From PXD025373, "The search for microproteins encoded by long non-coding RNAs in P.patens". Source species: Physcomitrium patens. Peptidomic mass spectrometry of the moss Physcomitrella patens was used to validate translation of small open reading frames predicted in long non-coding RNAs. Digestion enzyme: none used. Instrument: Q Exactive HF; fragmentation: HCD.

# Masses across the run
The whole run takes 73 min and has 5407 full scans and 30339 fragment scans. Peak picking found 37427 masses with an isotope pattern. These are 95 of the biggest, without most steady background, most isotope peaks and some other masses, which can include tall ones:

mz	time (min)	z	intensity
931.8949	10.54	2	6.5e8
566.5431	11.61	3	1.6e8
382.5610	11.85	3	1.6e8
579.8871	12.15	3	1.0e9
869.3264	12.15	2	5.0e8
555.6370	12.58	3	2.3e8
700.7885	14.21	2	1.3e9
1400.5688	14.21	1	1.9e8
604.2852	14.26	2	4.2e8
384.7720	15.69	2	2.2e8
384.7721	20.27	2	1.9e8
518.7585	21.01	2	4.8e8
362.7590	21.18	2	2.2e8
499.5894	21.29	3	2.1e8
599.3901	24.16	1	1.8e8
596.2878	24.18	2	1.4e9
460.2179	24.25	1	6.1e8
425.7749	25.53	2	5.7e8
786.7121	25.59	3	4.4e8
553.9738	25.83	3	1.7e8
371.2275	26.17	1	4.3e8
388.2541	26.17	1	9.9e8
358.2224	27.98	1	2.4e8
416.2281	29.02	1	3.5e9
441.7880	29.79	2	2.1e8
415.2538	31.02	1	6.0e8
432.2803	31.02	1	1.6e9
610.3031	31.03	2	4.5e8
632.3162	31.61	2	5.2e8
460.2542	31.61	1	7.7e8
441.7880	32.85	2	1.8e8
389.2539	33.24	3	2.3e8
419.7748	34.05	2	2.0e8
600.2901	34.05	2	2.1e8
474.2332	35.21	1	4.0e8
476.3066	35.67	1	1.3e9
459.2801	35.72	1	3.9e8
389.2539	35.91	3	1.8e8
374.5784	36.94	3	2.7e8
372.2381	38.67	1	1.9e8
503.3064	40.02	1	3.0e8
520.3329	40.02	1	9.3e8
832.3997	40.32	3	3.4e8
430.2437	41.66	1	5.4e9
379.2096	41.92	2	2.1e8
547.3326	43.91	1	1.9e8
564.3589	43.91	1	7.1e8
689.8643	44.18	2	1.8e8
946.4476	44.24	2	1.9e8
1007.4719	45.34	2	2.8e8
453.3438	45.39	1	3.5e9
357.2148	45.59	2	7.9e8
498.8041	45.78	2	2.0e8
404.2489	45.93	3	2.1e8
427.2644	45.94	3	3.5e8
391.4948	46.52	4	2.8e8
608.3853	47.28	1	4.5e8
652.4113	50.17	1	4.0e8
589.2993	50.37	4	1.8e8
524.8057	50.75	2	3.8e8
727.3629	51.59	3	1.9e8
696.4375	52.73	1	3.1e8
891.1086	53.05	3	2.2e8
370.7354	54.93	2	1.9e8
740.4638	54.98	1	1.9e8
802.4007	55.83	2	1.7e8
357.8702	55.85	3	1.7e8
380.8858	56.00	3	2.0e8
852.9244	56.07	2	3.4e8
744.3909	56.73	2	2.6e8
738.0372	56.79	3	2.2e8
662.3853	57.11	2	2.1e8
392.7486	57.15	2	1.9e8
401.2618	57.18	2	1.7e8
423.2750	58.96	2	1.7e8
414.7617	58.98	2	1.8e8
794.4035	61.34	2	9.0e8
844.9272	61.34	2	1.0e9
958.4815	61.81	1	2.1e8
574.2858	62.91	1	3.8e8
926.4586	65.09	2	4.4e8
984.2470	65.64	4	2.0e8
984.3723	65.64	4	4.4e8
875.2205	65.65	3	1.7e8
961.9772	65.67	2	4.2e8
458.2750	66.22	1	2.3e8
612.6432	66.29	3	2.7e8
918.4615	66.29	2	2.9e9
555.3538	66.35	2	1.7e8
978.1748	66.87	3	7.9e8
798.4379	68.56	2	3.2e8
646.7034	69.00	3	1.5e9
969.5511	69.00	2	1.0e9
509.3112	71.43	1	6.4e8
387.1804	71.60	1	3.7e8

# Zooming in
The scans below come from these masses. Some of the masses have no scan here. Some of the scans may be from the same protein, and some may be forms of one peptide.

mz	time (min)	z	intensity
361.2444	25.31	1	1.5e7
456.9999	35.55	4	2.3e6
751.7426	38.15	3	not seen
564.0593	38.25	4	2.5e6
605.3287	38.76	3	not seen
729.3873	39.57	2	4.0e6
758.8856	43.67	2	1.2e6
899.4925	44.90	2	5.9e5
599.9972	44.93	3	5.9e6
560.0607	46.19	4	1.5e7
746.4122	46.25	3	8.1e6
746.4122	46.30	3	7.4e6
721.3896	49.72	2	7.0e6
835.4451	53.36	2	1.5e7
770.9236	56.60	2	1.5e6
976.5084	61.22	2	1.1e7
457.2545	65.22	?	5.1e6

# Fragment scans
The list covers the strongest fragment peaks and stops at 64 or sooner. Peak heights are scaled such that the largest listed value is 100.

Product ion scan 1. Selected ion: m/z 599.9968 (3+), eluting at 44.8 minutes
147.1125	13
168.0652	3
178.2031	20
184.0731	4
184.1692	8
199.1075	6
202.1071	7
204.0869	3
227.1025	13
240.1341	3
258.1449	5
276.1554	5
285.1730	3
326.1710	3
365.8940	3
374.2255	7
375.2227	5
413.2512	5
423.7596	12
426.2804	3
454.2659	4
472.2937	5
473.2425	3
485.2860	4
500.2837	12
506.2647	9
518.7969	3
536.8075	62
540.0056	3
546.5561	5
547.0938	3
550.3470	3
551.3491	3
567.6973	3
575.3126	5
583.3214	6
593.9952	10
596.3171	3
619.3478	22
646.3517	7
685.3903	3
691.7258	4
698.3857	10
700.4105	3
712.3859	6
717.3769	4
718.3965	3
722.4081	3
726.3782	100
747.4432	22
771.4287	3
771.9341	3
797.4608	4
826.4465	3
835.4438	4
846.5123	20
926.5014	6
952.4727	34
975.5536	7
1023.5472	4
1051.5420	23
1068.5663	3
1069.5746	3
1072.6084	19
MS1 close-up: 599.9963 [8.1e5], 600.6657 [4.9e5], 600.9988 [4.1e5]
Proposed sequence: (+42.01)-TIRSPEPEVKIMVEK (confidence 0.99)
Protein: Photosystem I P700 chlorophyll a apoprotein A1 (psaA, Q8MFA3)
Peak labels:
y1 +K: 147.11
y2 +E: 276.16
y3 +V: 375.22
y4 +M: 506.26
y5 +I: 619.35
y6 +K: 747.44
y6^2: 374.23
y7 +V: 846.51
y7^2: 423.76
y8 +E: 975.55
y9 +P: 1072.61
y9^2: 536.81
y13^2: 771.43
b3 +(+42.01)-TIR: 413.25
b4 +S: 500.28
b6 +PE: 726.38
b8 +PE: 952.47
b9 +V: 1051.54
b12^2 +KIM: 712.39
b14^2 +VE: 826.45
y2-H2O: 258.14
a6: 698.39
a9: 1023.55
prec-H2O^3: 594.00
int PE-CO: 199.11
int PE: 227.10
int PEV: 326.17
int PEVK: 454.27
int VKIM: 472.29
int IMVE: 473.24
y13^2 M+1: 771.93

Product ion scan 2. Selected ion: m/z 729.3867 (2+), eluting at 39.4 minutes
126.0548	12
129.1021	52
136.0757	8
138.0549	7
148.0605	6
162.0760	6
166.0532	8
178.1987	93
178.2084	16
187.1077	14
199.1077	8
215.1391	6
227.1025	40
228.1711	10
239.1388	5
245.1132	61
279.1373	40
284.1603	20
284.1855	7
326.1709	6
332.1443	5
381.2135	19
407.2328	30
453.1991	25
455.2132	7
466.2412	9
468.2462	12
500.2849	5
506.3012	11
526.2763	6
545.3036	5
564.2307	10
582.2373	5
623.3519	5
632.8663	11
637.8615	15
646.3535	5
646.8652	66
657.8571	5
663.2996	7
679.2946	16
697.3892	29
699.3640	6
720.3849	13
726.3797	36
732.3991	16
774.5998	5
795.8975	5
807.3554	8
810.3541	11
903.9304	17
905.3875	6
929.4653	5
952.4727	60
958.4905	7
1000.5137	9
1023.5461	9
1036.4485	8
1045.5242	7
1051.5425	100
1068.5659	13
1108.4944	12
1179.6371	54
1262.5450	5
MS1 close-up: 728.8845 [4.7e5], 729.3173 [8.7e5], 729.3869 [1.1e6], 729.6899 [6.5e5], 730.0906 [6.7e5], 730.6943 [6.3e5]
Relative to scan 1, the neutral mass is about 340.21 Da lighter. The peaks in common include that scan's b4, b6, b8 and b9. Shifted by that mass: that scan's y4 to 166.05 (y1 here), y5 to 279.14 (y2 here), y6 to 407.23 (y3 here), y7 to 506.30 (y4 here), y9 to 732.40 (y6 here).
Proposed sequence: (+42.01)-TIRSPEPEVKIM(+15.99) (confidence 0.99)
Protein: Photosystem I P700 chlorophyll a apoprotein A1 (psaA, Q8MFA3)
Peak labels:
y1 +M(+15.99): 166.05
y2 +I: 279.14
y3 +K: 407.23
y4 +V: 506.30
y6 +PE: 732.40
y8 +PE: 958.49
y9 +S: 1045.52
y11^2 +IR: 657.86
b4: 500.28
b6 +PE: 726.38
b8 +PE: 952.47
b9 +V: 1051.54
b9^2: 526.28
b10 +K: 1179.64
b11^2 +I: 646.87
y2-CH4SO: 215.14
b2-H2O: 239.14
b11-H2O^2: 637.86
a9: 1023.55
prec-CH4SO^2: 697.39
prec-H2O^2: 720.38
int PE-CO: 199.11
int PE: 227.10
int VK: 228.17
int PEV: 326.17
int PEPE: 453.20
int EPEV: 455.21

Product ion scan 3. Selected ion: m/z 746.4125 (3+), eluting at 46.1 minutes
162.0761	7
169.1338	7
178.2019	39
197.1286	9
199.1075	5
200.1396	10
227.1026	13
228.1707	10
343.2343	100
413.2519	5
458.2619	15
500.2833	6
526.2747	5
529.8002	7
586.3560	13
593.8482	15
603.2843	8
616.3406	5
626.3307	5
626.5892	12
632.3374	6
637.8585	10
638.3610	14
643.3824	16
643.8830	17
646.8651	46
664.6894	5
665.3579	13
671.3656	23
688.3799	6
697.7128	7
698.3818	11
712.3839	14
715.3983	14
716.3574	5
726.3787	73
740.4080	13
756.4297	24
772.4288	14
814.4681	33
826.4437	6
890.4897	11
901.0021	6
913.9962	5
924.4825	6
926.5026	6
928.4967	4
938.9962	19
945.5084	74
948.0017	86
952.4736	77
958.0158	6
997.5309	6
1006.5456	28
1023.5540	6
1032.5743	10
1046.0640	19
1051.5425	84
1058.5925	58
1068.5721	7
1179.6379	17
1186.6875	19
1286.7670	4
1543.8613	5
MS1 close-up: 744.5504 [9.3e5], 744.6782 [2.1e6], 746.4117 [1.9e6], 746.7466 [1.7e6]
Compared with scan 1, the neutral mass is about 439.25 Da heavier. Recurring here: that scan's b3, b4, b6, b8, b9, b12^2 and b14^2. Shifted by that mass: scan 1's y1 to 586.36 (y5 here), y2 to 715.40 (y6 here), y3 to 814.47 (y7 here), y4 to 945.51 (y8 here), y5 to 1058.59 (y9 here).
Proposed sequence: (+42.01)-TIRSPEPEVKIMVEKDPVK (confidence 0.99)
Protein: Photosystem I P700 chlorophyll a apoprotein A1 (psaA, Q8MFA3)
Peak labels:
y3 +PVK: 343.23
y4 +D: 458.26
y5 +K: 586.36
y6 +E: 715.40
y7 +V: 814.47
y8 +M: 945.51
y9 +I: 1058.59
y9^2: 529.80
y10 +K: 1186.69
y10^2: 593.85
y11^2 +V: 643.38
y13^2 +PE: 756.43
b3 +(+42.01)-TIR: 413.25
b4 +S: 500.28
b6 +PE: 726.38
b8 +PE: 952.47
b9 +V: 1051.54
b9^2: 526.27
b10 +K: 1179.64
b11^2 +I: 646.87
b12^2 +M: 712.38
b14^2 +VE: 826.44
b15^2 +K: 890.49
b16^2 +D: 948.00
b18^2 +PV: 1046.06
y2-H2O: 228.17
b11-H2O^2: 637.86
b16-H2O^2: 939.00
a6: 698.38
a8: 924.48
a9: 1023.55
prec-H2O^3: 740.41
int PV-CO: 169.13
int PV: 197.13
int PE-CO: 199.11
int PE: 227.10
b11-H2O^2 M+1: 638.36
y11^2 M+1: 643.88

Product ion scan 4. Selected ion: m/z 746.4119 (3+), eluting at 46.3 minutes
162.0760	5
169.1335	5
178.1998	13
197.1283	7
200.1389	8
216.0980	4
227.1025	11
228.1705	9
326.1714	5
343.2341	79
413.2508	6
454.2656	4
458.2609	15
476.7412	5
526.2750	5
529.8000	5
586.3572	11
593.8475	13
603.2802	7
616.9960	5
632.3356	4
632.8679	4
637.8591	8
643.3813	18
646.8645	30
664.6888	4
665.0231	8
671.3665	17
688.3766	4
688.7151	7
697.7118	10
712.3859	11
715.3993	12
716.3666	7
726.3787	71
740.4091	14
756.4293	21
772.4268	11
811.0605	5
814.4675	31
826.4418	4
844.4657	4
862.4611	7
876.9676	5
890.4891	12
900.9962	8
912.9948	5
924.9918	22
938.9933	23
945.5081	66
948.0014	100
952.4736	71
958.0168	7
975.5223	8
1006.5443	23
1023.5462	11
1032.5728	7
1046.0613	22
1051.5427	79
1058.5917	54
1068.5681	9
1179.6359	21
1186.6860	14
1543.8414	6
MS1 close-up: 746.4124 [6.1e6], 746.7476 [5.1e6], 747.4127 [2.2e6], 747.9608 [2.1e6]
Same precursor as scan 3 and at about the same time. Shared peaks include scan 3's y7, y8, y9, y9^2, y10, y10^2, y11^2 and y13^2.
Proposed sequence: (+42.01)-TIRSPEPEVKIMVEKDPVK (confidence 0.99)
Protein: Photosystem I P700 chlorophyll a apoprotein A1 (psaA, Q8MFA3)
Peak labels:
y3 +PVK: 343.23
y4 +D: 458.26
y5 +K: 586.36
y6 +E: 715.40
y7 +V: 814.47
y8 +M: 945.51
y9 +I: 1058.59
y9^2: 529.80
y10 +K: 1186.69
y10^2: 593.85
y11^2 +V: 643.38
y13^2 +PE: 756.43
y16^2 +SPE: 912.99
b3 +(+42.01)-TIR: 413.25
b6 +SPE: 726.38
b8 +PE: 952.47
b8^2: 476.74
b9 +V: 1051.54
b9^2: 526.28
b10 +K: 1179.64
b11^2 +I: 646.86
b12^2 +M: 712.39
b14^2 +VE: 826.44
b15^2 +K: 890.49
b16^2 +D: 948.00
b18^2 +PV: 1046.06
y2-H2O: 228.17
b11-H2O^2: 637.86
b16-H2O^2: 938.99
a9: 1023.55
prec-H2O^3: 740.41
int PV-CO: 169.13
int PV: 197.13
int PE: 227.10
int PEV: 326.17
int PEVK: 454.27

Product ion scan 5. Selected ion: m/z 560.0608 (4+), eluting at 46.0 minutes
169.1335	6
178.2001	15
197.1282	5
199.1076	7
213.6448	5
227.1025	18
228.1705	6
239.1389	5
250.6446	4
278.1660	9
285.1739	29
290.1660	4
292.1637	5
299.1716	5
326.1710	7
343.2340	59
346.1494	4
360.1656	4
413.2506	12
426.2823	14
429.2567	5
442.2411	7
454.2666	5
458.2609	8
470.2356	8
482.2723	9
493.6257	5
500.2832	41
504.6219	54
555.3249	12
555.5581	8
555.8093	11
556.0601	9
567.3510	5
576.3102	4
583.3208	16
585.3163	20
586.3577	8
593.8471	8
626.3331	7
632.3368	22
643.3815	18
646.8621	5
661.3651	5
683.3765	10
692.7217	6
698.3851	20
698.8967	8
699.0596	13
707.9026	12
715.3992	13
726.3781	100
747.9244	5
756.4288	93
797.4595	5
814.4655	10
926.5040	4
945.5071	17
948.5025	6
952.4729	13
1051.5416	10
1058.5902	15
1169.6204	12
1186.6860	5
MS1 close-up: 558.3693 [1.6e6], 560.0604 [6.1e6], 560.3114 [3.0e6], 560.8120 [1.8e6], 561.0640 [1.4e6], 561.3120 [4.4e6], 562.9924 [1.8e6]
The same neutral mass as scan 4, at another charge and at about the same time. Shared peaks include scan 4's y6, y7, y8, y9, y10, y10^2, y11^2 and y13^2.
Proposed sequence: (+42.01)-TIRSPEPEVKIMVEKDPVK (confidence 0.99)
Protein: Photosystem I P700 chlorophyll a apoprotein A1 (psaA, Q8MFA3)
Peak labels:
y3 +PVK: 343.23
y4 +D: 458.26
y5 +K: 586.36
y6 +E: 715.40
y6^3: 239.14
y7 +V: 814.47
y8 +M: 945.51
y9 +I: 1058.59
y10 +K: 1186.69
y10^2: 593.85
y11^2 +V: 643.38
y11^3: 429.26
y12^2 +E: 707.90
y13^2 +P: 756.43
y13^3: 504.62
b3 +(+42.01)-TIR: 413.25
b4 +S: 500.28
b4^2: 250.64
b5^2 +P: 299.17
b6 +E: 726.38
b8 +PE: 952.47
b9 +V: 1051.54
b11^2 +KI: 646.86
b16^3: 632.34
y2-H2O: 228.17
y12-H2O^2: 698.90
b4-H2O: 482.27
b5-H2O^2: 290.17
a6: 698.39
prec-H2O^4: 555.56
prec-NH3^4: 555.81
int PV-CO: 169.13
int PV: 197.13
int PE-CO: 199.11
int PE: 227.10
int PEV: 326.17
int PEVK: 454.27
int RSPE: 470.24
int PEVKI: 567.35
prec-NH3^4 M+1: 556.06

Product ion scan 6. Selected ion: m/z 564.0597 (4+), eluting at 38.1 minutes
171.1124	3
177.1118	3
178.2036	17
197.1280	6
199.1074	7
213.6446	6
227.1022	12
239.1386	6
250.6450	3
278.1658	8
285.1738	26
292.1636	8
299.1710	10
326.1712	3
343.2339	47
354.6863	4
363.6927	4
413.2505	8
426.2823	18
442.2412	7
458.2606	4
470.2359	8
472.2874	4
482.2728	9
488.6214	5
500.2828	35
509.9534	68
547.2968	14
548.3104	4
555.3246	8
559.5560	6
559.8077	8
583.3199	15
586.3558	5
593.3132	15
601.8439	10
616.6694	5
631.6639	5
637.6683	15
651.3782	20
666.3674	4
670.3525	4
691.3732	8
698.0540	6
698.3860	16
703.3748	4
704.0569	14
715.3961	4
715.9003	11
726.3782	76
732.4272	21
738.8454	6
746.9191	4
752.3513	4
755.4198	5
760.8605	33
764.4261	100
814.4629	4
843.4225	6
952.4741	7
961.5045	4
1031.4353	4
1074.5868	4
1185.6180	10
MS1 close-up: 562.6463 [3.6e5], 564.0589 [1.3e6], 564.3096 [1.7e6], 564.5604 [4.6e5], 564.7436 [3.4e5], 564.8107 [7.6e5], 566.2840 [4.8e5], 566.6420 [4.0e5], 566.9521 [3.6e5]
Relative to scan 3, the neutral mass is about 15.99 Da heavier. Recurring here: that scan's b4, b6, b8, y3, y4, y5, y6 and y7. Moved by the same mass, divided by the ion's charge: that scan's y8 to 961.50, y9 to 1074.59, y10^2 to 601.84, y11^2 to 651.38, y13^2 to 764.43.
Proposed sequence: (+42.01)-TIRSPEPEVKIM(+15.99)VEKDPVK (confidence 0.99)
Protein: Photosystem I P700 chlorophyll a apoprotein A1 (psaA, Q8MFA3)
Peak labels:
y3 +PVK: 343.23
y4 +D: 458.26
y5 +K: 586.36
y6 +E: 715.40
y6^3: 239.14
y7 +V: 814.46
y8 +M(+15.99): 961.50
y9 +I: 1074.59
y10^2 +K: 601.84
y11^2 +V: 651.38
y12^2 +E: 715.90
y13^2 +P: 764.43
y13^3: 509.95
y17^3: 666.37
y18^3 +I: 704.06
b3 +(+42.01)-TIR: 413.25
b4 +S: 500.28
b4^2: 250.65
b5^2 +P: 299.17
b6 +E: 726.38
b6^2: 363.69
b8 +PE: 952.47
b16^3: 637.67
y13-CH4SO^2: 732.43
y13-H2O^2: 755.42
b4-H2O: 482.27
b6-H2O^2: 354.69
a4: 472.29
a6: 698.39
prec-H2O^4: 559.56
prec-NH3^4: 559.81
int PV: 197.13
int PE-CO: 199.11
int PE: 227.10
int PEV: 326.17
int RSPE: 470.24

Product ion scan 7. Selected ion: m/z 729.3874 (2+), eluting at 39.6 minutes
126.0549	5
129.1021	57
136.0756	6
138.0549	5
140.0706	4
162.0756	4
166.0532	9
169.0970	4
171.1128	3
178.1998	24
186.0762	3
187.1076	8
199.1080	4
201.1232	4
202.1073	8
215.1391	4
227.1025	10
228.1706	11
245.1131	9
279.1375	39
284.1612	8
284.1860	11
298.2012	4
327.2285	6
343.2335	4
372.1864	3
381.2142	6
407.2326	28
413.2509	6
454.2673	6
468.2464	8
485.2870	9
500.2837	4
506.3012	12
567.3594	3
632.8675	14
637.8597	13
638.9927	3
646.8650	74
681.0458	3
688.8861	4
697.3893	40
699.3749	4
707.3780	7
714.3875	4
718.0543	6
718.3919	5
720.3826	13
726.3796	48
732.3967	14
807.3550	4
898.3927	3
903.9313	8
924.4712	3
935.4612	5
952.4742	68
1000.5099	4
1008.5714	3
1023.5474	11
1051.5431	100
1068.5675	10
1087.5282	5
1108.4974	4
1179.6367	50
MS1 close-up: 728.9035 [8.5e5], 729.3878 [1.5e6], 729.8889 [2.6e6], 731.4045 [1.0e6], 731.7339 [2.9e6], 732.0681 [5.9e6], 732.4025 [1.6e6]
Same precursor as scan 2 and at about the same time. The peaks in common include scan 2's b9, b10, b11^2, y1, y2, y3, y4 and y6.
Proposed sequence: (+42.01)-TIRSPEPEVKIM(+15.99) (confidence 0.99)
Protein: Photosystem I P700 chlorophyll a apoprotein A1 (psaA, Q8MFA3)
Peak labels:
y1 +M(+15.99): 166.05
y2 +I: 279.14
y3 +K: 407.23
y4 +V: 506.30
y6 +PE: 732.40
b3 +(+42.01)-TIR: 413.25
b4 +S: 500.28
b6 +PE: 726.38
b8 +PE: 952.47
b9 +V: 1051.54
b10 +K: 1179.64
b11^2 +I: 646.87
y2-CH4SO: 215.14
y3-CH4SO: 343.23
y6-H2O: 714.39
b11-H2O^2: 637.86
a9: 1023.55
prec-CH4SO^2: 697.39
prec-H2O^2: 720.38
int PE-CO: 199.11
int PE: 227.10
int VK: 228.17
int PEVK: 454.27

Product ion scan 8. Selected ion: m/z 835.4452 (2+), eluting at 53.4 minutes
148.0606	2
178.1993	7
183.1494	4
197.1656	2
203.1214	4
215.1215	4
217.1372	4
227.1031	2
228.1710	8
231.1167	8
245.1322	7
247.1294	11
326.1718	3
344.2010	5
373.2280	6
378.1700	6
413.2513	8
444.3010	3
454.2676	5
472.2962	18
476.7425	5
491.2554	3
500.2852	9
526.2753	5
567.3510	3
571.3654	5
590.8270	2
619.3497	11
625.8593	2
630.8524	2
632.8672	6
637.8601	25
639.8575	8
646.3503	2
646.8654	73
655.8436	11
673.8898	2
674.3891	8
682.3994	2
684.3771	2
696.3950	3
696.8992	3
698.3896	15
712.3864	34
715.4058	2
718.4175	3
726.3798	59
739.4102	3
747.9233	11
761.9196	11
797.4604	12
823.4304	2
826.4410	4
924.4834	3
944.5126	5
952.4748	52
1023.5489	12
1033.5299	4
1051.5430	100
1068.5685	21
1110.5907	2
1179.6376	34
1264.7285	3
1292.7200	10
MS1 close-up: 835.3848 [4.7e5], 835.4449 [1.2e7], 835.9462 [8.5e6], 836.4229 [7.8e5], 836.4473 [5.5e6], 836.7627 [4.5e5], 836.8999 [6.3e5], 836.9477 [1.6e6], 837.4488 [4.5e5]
Compared with scan 1, this peptide measures about 128.09 Da lighter. Recurring here: scan 1's b3, b4, b6, b8, b9 and b12^2. Moved by the same mass: that scan's y2 to 148.06 (y1 here), y3 to 247.13 (y2 here), y4 to 378.17 (y3 here), y5 to 491.26 (y4 here), y6 to 619.35 (y5 here).
Proposed sequence: (+42.01)-TIRSPEPEVKIMVE (confidence 0.99)
Protein: Photosystem I P700 chlorophyll a apoprotein A1 (psaA, Q8MFA3)
Peak labels:
y1 +E: 148.06
y2 +V: 247.13
y3 +M: 378.17
y4 +I: 491.26
y5 +K: 619.35
y6 +V: 718.42
y8 +PE: 944.51
b3 +(+42.01)-TIR: 413.25
b4 +S: 500.29
b6 +PE: 726.38
b7 +P: 823.43
b8 +E: 952.47
b8^2: 476.74
b9 +V: 1051.54
b9^2: 526.28
b10 +K: 1179.64
b11 +I: 1292.72
b11^2: 646.87
b12^2 +M: 712.39
b13^2 +V: 761.92
b9-H2O: 1033.53
b11-H2O^2: 637.86
a8: 924.48
a9: 1023.55
a11: 1264.73
prec-H2O^2: 826.44
int MV-CO: 203.12
int IM-CO: 217.14
int PE: 227.10
int VK: 228.17
int MV: 231.12
int IM: 245.13
int PEV: 326.17
int IMV: 344.20
int KIM: 373.23
int PEVK: 454.27
int VKIM: 472.30
int PEVKI: 567.35
int PEVKIM: 698.39

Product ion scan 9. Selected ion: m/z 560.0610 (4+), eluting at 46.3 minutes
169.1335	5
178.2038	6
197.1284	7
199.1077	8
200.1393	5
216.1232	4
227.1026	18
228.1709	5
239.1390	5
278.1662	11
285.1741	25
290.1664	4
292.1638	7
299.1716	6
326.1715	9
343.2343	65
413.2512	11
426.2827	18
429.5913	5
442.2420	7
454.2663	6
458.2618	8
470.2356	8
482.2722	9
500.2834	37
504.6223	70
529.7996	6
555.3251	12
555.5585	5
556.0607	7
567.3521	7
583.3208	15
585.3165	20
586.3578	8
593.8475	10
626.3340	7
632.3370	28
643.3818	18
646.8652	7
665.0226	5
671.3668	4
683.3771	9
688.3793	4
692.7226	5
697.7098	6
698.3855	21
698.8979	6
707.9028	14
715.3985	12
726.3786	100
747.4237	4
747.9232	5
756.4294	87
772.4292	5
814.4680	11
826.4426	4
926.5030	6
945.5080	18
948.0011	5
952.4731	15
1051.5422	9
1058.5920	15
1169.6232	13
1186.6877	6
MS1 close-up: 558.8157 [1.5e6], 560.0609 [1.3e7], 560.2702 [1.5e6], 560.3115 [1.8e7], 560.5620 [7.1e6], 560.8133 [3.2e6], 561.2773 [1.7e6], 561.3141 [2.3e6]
Same neutral mass as scan 3, in a different charge state and at about the same time. The peaks in common include scan 3's y7, y8, y9, y9^2, y10, y10^2, y11^2 and y13^2.
Proposed sequence: (+42.01)-TIRSPEPEVKIMVEKDPVK (confidence 0.99)
Protein: Photosystem I P700 chlorophyll a apoprotein A1 (psaA, Q8MFA3)
Peak labels:
y3 +PVK: 343.23
y4 +D: 458.26
y5 +K: 586.36
y6 +E: 715.40
y6^3: 239.14
y7 +V: 814.47
y8 +M: 945.51
y9 +I: 1058.59
y9^2: 529.80
y10 +K: 1186.69
y10^2: 593.85
y11^2 +V: 643.38
y12^2 +E: 707.90
y13^2 +P: 756.43
y13^3: 504.62
b3 +(+42.01)-TIR: 413.25
b4 +S: 500.28
b5^2 +P: 299.17
b6 +E: 726.38
b8 +PE: 952.47
b9 +V: 1051.54
b11^2 +KI: 646.87
b14^2 +MVE: 826.44
b16^2 +KD: 948.00
b16^3: 632.34
b18^3 +PV: 697.71
y2-H2O: 228.17
y12-H2O^2: 698.90
y13-H2O^2: 747.42
y13-NH3^2: 747.92
b4-H2O: 482.27
b5-H2O^2: 290.17
a6: 698.39
prec-H2O^4: 555.56
int PV-CO: 169.13
int PV: 197.13
int PE-CO: 199.11
int PE: 227.10
int PEV: 326.17
int PEVK: 454.27
int RSPE: 470.24
int PEVKI: 567.35

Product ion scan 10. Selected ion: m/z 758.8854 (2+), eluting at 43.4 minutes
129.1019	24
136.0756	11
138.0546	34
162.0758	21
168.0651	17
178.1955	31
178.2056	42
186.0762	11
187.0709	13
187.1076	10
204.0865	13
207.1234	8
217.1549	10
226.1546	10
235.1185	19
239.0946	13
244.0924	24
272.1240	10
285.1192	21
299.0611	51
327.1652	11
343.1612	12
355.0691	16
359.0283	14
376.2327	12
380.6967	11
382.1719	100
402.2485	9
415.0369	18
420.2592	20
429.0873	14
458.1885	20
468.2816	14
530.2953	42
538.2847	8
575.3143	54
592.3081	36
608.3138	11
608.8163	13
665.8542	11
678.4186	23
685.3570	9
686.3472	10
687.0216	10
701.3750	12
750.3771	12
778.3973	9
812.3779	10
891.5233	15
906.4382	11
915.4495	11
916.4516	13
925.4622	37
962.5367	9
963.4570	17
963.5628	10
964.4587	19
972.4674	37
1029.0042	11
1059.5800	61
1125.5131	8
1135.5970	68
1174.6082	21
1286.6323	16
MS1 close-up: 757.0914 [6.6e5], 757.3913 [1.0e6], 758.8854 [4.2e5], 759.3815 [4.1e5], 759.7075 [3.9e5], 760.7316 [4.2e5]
Proposed sequence: DAGVDPKEIPLPHE (confidence 0.99)
Protein: Photosystem I P700 chlorophyll a apoprotein A1 (psaA, Q8MFA3)
Peak labels:
y2 +HE: 285.12
y3 +P: 382.17
y5 +PL: 592.31
y8 +KEI: 962.54
y9 +P: 1059.58
y9^2: 530.30
y10 +D: 1174.61
y12^2 +GV: 665.85
y13^2 +A: 701.38
b2 +DA: 187.07
b3 +G: 244.09
b4 +V: 343.16
b5 +D: 458.19
b8 +PKE: 812.38
b9 +I: 925.46
b11 +PL: 1135.60
b13^2 +PH: 685.36
b12-NH3^2: 608.31
prec-NH3^2: 750.38
int PH-CO: 207.12
int PK: 226.15
int PH: 235.12
int GVD: 272.12
int PKEI: 468.28
int PKEIPL: 678.42
b12-NH3^2 M+1: 608.82

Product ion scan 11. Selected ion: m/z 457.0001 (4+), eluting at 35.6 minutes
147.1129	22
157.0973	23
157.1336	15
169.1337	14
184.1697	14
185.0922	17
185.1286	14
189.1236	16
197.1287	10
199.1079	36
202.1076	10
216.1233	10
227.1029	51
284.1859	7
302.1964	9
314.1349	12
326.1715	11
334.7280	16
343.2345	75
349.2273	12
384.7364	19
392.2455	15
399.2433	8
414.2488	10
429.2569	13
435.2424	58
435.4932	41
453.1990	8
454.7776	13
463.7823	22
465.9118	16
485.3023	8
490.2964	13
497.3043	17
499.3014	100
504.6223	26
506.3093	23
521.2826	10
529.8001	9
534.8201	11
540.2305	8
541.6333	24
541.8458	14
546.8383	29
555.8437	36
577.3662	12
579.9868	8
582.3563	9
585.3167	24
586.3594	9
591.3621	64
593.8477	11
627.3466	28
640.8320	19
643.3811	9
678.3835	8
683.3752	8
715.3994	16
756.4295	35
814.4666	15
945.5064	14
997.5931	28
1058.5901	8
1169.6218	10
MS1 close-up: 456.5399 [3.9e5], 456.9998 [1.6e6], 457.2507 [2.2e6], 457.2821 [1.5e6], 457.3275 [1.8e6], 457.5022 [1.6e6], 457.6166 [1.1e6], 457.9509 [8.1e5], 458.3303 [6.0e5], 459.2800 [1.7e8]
Relative to scan 4, this peptide measures about 412.24 Da lighter. The peaks in common include scan 4's y6, y7, y8, y9, y9^2, y10^2, y11^2 and y13^2. Moved by the same mass: that scan's b6 to 314.13 (b3 here), b8 to 540.23 (b5 here).
Proposed sequence: SPEPEVKIMVEKDPVK (confidence 0.99)
Protein: Photosystem I P700 chlorophyll a apoprotein A1 (psaA, Q8MFA3)
Peak labels:
y1 +K: 147.11
y3 +PV: 343.23
y5 +KD: 586.36
y6 +E: 715.40
y7 +V: 814.47
y8 +M: 945.51
y9 +I: 1058.59
y9^2: 529.80
y10^2 +K: 593.85
y11^2 +V: 643.38
y11^3: 429.26
y13^2 +PE: 756.43
y13^3: 504.62
y15^3 +PE: 579.99
y15^4: 435.24
b2 +SP: 185.09
b3 +E: 314.13
b5 +PE: 540.23
y9-NH3^2: 521.28
a2: 157.10
int PEV: 326.17
int PEPE: 453.20
y15^4 M+1: 435.49

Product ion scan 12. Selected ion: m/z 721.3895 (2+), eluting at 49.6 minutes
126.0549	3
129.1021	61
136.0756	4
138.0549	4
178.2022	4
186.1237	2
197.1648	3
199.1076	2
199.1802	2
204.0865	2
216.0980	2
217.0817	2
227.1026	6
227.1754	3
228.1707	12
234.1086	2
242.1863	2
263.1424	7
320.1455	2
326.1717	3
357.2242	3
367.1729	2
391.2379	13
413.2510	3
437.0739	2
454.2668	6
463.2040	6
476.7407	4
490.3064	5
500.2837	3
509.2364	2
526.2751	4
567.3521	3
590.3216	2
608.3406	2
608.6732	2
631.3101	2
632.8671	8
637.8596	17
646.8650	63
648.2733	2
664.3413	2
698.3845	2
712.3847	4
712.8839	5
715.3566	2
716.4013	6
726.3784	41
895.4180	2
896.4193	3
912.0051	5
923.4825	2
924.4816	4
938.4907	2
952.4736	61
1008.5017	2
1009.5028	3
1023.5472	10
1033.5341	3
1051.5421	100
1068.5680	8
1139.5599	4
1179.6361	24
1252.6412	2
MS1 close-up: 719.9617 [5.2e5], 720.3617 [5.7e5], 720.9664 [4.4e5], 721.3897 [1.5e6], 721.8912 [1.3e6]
Relative to scan 2, the neutral mass is about 15.99 Da lighter. The peaks in common include that scan's b4, b6, b8, b9, b9^2, b10 and b11^2. Shifted by that mass: scan 2's y2 to 263.14, y3 to 391.24, y4 to 490.31, y6 to 716.40.
Proposed sequence: (+42.01)-TIRSPEPEVKIM (confidence 0.99)
Protein: Photosystem I P700 chlorophyll a apoprotein A1 (psaA, Q8MFA3)
Peak labels:
y2 +IM: 263.14
y3 +K: 391.24
y4 +V: 490.31
y6 +PE: 716.40
b3 +(+42.01)-TIR: 413.25
b4 +S: 500.28
b6 +PE: 726.38
b8 +PE: 952.47
b8^2: 476.74
b9 +V: 1051.54
b9^2: 526.28
b10 +K: 1179.64
b10^2: 590.32
b11^2 +I: 646.87
y6-H2O: 698.38
y8-H2O: 924.48
b9-H2O: 1033.53
b11-H2O^2: 637.86
a9: 1023.55
prec-H2O^2: 712.38
prec-NH3^2: 712.88
int PE-CO: 199.11
int PE: 227.10
int VK: 228.17
int KI: 242.19
int PEV: 326.17
int IRS: 357.22
int PEVK: 454.27
int PEVKI: 567.35

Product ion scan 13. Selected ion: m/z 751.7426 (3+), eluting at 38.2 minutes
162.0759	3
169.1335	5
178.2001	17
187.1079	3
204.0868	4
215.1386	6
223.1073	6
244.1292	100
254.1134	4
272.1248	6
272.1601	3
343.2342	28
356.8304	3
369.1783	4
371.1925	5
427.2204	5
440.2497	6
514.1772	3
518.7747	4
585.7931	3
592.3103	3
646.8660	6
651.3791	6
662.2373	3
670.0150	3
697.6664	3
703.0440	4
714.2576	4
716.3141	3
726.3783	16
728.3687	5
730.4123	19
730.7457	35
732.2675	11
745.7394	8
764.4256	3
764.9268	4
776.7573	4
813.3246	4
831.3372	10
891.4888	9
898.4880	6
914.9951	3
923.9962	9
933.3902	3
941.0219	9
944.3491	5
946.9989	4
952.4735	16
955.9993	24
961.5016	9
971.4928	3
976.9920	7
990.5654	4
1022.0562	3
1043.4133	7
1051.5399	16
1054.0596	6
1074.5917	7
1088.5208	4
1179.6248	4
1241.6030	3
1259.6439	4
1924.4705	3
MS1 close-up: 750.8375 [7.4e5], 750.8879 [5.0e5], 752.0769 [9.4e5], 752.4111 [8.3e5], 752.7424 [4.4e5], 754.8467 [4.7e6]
The same neutral mass as scan 6, at another charge and at about the same time. Shared peaks include that scan's b6, b8, y3, y8, y9, y11^2 and y13^2.
Proposed sequence: (+42.01)-TIRSPEPEVKIM(+15.99)VEKDPVK (confidence 0.90)
Protein: Photosystem I P700 chlorophyll a apoprotein A1 (psaA, Q8MFA3)
Peak labels:
y3 +PVK: 343.23
y8: 961.50
y9 +I: 1074.59
y11^2 +VK: 651.38
y13^2 +PE: 764.43
b6: 726.38
b8 +PE: 952.47
b9 +V: 1051.54
b11^2 +KI: 646.87
b15^2: 898.49
b16^2 +D: 956.00
b18^2 +PV: 1054.06
y4-H2O: 440.25
b16-H2O^2: 947.00
prec-CH4SO^3: 730.41
prec-H2O^3: 745.74
prec-CH4SO^3 M+1: 730.75
y13^2 M+1: 764.93

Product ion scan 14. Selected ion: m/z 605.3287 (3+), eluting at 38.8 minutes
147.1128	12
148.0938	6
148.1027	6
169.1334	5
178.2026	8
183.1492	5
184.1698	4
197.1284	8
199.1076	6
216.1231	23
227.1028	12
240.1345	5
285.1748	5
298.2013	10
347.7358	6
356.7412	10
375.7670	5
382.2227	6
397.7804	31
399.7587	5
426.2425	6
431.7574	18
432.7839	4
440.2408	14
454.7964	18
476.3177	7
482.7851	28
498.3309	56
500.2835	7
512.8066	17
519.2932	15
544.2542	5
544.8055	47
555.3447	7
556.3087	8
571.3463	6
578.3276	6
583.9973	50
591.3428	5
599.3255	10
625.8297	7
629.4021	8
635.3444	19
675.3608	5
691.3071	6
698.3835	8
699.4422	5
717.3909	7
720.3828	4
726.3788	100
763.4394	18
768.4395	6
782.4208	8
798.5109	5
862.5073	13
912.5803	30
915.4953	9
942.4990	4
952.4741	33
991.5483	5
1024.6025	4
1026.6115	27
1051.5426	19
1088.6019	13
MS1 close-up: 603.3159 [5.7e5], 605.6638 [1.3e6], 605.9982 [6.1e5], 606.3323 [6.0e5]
Relative to scan 1, this peptide measures about 16.00 Da heavier. Shared peaks include scan 1's b4, b6, b8, b9 and y1. Shifted by that mass, divided by the ion's charge: scan 1's b12^2 to 720.38, y5 to 635.34, y6 to 763.44, y6^2 to 382.22, y7 to 862.51.
Proposed sequence: (+42.01)-TIRSPEPEVKIM(+15.99)VEK (confidence 0.99)
Protein: Photosystem I P700 chlorophyll a apoprotein A1 (psaA, Q8MFA3)
Peak labels:
y1 +K: 147.11
y5: 635.34
y6 +K: 763.44
y6^2: 382.22
y7 +V: 862.51
y7^2: 431.76
y8 +E: 991.55
y9 +P: 1088.60
y9^2: 544.81
b4: 500.28
b6 +PE: 726.38
b8 +PE: 952.47
b9 +V: 1051.54
b12^2 +KIM(+15.99): 720.38
y5-CH4SO: 571.35
y6-CH4SO: 699.44
y7-CH4SO: 798.51
y7-CH4SO^2: 399.76
y9-CH4SO: 1024.60
y9-CH4SO^2: 512.81
a6: 698.38
prec-CH4SO^3: 584.00
prec-H2O^3: 599.33

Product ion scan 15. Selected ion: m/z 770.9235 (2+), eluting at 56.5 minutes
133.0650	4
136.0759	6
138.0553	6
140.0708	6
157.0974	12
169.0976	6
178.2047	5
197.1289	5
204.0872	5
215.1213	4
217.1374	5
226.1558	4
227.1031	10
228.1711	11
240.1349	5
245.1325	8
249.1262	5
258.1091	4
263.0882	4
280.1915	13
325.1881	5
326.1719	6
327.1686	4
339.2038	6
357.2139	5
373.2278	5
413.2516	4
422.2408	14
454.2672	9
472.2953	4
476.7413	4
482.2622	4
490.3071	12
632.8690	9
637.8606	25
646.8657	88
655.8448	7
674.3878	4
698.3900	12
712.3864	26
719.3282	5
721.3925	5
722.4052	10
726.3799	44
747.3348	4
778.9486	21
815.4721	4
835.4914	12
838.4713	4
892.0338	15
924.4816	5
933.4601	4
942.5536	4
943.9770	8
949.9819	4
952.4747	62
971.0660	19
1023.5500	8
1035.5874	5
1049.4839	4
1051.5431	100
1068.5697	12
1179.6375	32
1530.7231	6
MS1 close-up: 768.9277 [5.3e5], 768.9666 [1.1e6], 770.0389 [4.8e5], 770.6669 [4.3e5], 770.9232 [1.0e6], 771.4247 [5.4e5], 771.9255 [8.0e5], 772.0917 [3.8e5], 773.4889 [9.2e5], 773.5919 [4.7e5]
Relative to scan 12, the neutral mass is about 99.07 Da heavier. Shared peaks include that scan's b3, b6, b8, b8^2, b9, b10 and b11^2. Moved by the same mass: scan 12's y3 to 490.31 (y4 here), y6 to 815.47 (y7 here).
Proposed sequence: (+42.01)-TIRSPEPEVKIMV (confidence 0.99)
Protein: Photosystem I P700 chlorophyll a apoprotein A1 (psaA, Q8MFA3)
Peak labels:
y2 +MV: 249.13
y4 +KI: 490.31
y7 +PEV: 815.47
b3 +(+42.01)-TIR: 413.25
b6 +SPE: 726.38
b8 +PE: 952.47
b8^2: 476.74
b9 +V: 1051.54
b10 +K: 1179.64
b11^2 +I: 646.87
b12^2 +M: 712.39
y4-H2O: 472.30
y9-H2O: 1023.55
b11-H2O^2: 637.86
a8: 924.48
int IM-CO: 217.14
int PE: 227.10
int VK: 228.17
int IM: 245.13
int PEV: 326.17
int EVK-H2O: 339.20
int EVK: 357.21
int KIM: 373.23
int PEVK: 454.27
int PEVKIM: 698.39

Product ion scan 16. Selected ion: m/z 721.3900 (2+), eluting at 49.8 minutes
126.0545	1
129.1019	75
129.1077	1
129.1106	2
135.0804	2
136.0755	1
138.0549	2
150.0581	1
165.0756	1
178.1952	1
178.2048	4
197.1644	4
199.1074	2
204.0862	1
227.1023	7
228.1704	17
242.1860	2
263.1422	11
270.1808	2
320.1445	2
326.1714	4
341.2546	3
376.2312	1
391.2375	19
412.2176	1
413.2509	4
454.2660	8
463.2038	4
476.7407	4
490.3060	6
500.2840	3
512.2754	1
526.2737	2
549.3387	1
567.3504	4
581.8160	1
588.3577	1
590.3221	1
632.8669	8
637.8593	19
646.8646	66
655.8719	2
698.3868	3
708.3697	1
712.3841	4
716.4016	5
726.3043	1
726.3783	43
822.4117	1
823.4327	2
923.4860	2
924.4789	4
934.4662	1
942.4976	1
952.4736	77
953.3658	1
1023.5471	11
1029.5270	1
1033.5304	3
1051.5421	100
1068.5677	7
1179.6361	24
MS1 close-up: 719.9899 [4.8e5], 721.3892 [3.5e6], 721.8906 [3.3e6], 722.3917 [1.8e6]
The same precursor as scan 12 and at about the same time. Recurring here: scan 12's b9^2, b10, b10^2, b11^2, y2, y3, y4 and y6.
Proposed sequence: (+42.01)-TIRSPEPEVKIM (confidence 0.99)
Protein: Photosystem I P700 chlorophyll a apoprotein A1 (psaA, Q8MFA3)
Peak labels:
y1 +M: 150.06
y2 +I: 263.14
y3 +K: 391.24
y4 +V: 490.31
y6 +PE: 716.40
y8 +PE: 942.50
y9 +S: 1029.53
b3 +(+42.01)-TIR: 413.25
b4 +S: 500.28
b6 +PE: 726.38
b7 +P: 823.43
b7^2: 412.22
b8 +E: 952.47
b8^2: 476.74
b9 +V: 1051.54
b9^2: 526.27
b10 +K: 1179.64
b10^2: 590.32
b11^2 +I: 646.86
y6-H2O: 698.39
y8-H2O: 924.48
b6-H2O: 708.37
b8-H2O: 934.47
b9-H2O: 1033.53
b11-H2O^2: 637.86
a9: 1023.55
prec-H2O^2: 712.38
int PE-CO: 199.11
int PE: 227.10
int VK: 228.17
int KI: 242.19
int PEV: 326.17
int VKI: 341.25
int PEVK: 454.27
int PEVKI: 567.35

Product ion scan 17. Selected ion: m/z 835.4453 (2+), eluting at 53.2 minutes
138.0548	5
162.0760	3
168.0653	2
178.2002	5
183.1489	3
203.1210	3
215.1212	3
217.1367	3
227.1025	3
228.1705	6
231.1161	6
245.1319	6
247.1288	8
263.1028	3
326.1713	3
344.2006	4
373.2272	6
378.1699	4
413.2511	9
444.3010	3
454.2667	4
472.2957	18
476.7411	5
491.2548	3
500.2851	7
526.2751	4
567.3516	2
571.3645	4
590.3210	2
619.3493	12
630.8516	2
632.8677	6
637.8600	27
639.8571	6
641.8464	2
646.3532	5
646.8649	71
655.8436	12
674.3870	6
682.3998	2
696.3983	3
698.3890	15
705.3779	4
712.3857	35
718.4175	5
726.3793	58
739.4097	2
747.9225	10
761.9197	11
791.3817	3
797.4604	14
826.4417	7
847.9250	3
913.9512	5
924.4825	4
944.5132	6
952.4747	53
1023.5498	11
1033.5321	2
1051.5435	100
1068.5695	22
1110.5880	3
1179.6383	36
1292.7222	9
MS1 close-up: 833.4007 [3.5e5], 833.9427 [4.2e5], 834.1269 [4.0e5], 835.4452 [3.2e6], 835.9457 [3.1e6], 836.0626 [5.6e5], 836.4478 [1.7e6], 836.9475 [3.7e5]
The same precursor as scan 8 and at about the same time. Recurring here: that scan's b12^2, b13^2, y2, y3, y4, y5, y6 and y8.
Proposed sequence: (+42.01)-TIRSPEPEVKIMVE (confidence 0.99)
Protein: Photosystem I P700 chlorophyll a apoprotein A1 (psaA, Q8MFA3)
Peak labels:
y2 +VE: 247.13
y3 +M: 378.17
y4 +I: 491.25
y5 +K: 619.35
y6 +V: 718.42
y8 +PE: 944.51
b3 +(+42.01)-TIR: 413.25
b4 +S: 500.29
b6 +PE: 726.38
b8 +PE: 952.47
b8^2: 476.74
b9 +V: 1051.54
b9^2: 526.28
b10 +K: 1179.64
b10^2: 590.32
b11 +I: 1292.72
b11^2: 646.86
b12^2 +M: 712.39
b13^2 +V: 761.92
b9-H2O: 1033.53
b11-H2O^2: 637.86
a6: 698.39
a8: 924.48
a9: 1023.55
prec-H2O^2: 826.44
int MV-CO: 203.12
int IM-CO: 217.14
int PE: 227.10
int VK: 228.17
int MV: 231.12
int IM: 245.13
int PEV: 326.17
int IMV: 344.20
int KIM: 373.23
int PEVK: 454.27
int VKIM: 472.30
int PEVKI: 567.35

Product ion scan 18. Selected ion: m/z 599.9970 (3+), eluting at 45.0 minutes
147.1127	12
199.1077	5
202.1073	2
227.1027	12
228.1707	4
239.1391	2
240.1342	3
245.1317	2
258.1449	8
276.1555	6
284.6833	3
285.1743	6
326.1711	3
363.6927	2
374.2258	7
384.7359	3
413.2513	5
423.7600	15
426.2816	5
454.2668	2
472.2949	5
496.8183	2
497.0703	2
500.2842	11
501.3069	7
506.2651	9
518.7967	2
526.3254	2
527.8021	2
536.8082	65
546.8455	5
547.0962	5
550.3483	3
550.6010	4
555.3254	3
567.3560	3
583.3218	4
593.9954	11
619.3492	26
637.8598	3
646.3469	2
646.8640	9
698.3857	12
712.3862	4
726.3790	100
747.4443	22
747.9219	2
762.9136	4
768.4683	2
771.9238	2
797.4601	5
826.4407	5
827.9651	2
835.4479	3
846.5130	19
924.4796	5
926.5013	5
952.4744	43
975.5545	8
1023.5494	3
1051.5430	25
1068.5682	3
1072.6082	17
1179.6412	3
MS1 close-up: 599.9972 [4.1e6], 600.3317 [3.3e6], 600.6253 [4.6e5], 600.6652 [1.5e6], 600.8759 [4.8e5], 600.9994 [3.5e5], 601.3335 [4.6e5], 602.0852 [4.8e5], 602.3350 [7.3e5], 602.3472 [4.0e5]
Same precursor as scan 1 and at about the same time. Recurring here: scan 1's y5, y6, y6^2, y7, y7^2, y8, y9 and y9^2.
Proposed sequence: (+42.01)-TIRSPEPEVKIMVEK (confidence 0.99)
Protein: Photosystem I P700 chlorophyll a apoprotein A1 (psaA, Q8MFA3)
Peak labels:
y1 +K: 147.11
y2 +E: 276.16
y4 +MV: 506.27
y5 +I: 619.35
y6 +K: 747.44
y6^2: 374.23
y7 +V: 846.51
y7^2: 423.76
y8 +E: 975.55
y9 +P: 1072.61
y9^2: 536.81
y14^2: 827.97
b3 +(+42.01)-TIR: 413.25
b4 +S: 500.28
b6 +PE: 726.38
b6^2: 363.69
b8 +PE: 952.47
b9 +V: 1051.54
b10 +K: 1179.64
b11^2 +I: 646.86
b12^2 +M: 712.39
b14^2 +VE: 826.44
y2-H2O: 258.14
y9-H2O^2: 527.80
y13-NH3^2: 762.91
b2-H2O: 239.14
b11-H2O^2: 637.86
a6: 698.39
a8: 924.48
a9: 1023.55
prec-H2O^3: 594.00
int PE-CO: 199.11
int PE: 227.10
int VK: 228.17
int IM: 245.13
int PEV: 326.17
int PEVK: 454.27
int VKIM: 472.29

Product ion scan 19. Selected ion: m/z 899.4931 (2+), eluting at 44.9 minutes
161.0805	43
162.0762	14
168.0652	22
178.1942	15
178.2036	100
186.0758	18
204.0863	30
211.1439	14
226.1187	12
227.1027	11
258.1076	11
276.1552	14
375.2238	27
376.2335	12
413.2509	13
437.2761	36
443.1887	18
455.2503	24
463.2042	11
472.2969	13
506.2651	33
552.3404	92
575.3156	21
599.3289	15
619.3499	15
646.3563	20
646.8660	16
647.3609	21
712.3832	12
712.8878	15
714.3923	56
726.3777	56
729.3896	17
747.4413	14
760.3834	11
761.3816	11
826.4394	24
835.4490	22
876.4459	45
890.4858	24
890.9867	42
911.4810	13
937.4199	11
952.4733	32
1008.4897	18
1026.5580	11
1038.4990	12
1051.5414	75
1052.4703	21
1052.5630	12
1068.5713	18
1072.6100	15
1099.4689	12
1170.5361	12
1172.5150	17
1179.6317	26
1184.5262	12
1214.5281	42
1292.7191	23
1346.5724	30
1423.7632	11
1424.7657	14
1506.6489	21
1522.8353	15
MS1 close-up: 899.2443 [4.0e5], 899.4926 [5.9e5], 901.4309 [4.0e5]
The same neutral mass as scan 18, at another charge and at about the same time. Recurring here: scan 18's b11^2, b12^2, b14^2, y2, y4, y5, y6 and y9.
Proposed sequence: (+42.01)-TIRSPEPEVKIMVEK (confidence 0.99)
Protein: Photosystem I P700 chlorophyll a apoprotein A1 (psaA, Q8MFA3)
Peak labels:
y2 +EK: 276.16
y3 +V: 375.22
y4 +M: 506.27
y5 +I: 619.35
y6 +K: 747.44
y9 +PEV: 1072.61
b3 +(+42.01)-TIR: 413.25
b6 +SPE: 726.38
b8 +PE: 952.47
b9 +V: 1051.54
b10 +K: 1179.63
b11 +I: 1292.72
b11^2: 646.87
b12 +M: 1423.76
b12^2: 712.38
b13 +V: 1522.84
b14^2 +E: 826.44
prec-H2O^2: 890.49
prec-NH3^2: 890.99
int VKIM: 472.30
b12^2 M+1: 712.89
b12 M+1: 1424.77

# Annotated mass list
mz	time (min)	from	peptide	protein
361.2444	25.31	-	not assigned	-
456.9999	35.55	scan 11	SPEPEVKIMVEKDPVK	psaA
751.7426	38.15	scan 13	(+42.01)-TIRSPEPEVKIM(+15.99)VEKDPVK	psaA
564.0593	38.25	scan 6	(+42.01)-TIRSPEPEVKIM(+15.99)VEKDPVK	psaA
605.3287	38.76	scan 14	(+42.01)-TIRSPEPEVKIM(+15.99)VEK	psaA
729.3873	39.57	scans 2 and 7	(+42.01)-TIRSPEPEVKIM(+15.99)	psaA
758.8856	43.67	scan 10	DAGVDPKEIPLPHE	psaA
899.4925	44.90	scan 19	(+42.01)-TIRSPEPEVKIMVEK	psaA
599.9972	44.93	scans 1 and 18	(+42.01)-TIRSPEPEVKIMVEK	psaA
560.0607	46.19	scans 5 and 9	(+42.01)-TIRSPEPEVKIMVEKDPVK	psaA
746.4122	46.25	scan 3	(+42.01)-TIRSPEPEVKIMVEKDPVK	psaA
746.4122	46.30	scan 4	(+42.01)-TIRSPEPEVKIMVEKDPVK	psaA
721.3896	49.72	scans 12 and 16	(+42.01)-TIRSPEPEVKIM	psaA
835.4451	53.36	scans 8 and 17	(+42.01)-TIRSPEPEVKIMVE	psaA
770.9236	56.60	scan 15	(+42.01)-TIRSPEPEVKIMV	psaA
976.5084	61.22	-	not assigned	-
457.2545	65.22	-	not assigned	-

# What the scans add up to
- Scans 1, 2, 3, 4, 5, 6, 7, 8, 9, 10, 11, 12, 13, 14, 15, 16, 17, 18 and 19: 7 peptides of Photosystem I P700 chlorophyll a apoprotein A1 (psaA, Q8MFA3). These scans cover residues 2-20 and 226-239 of its 750 residues.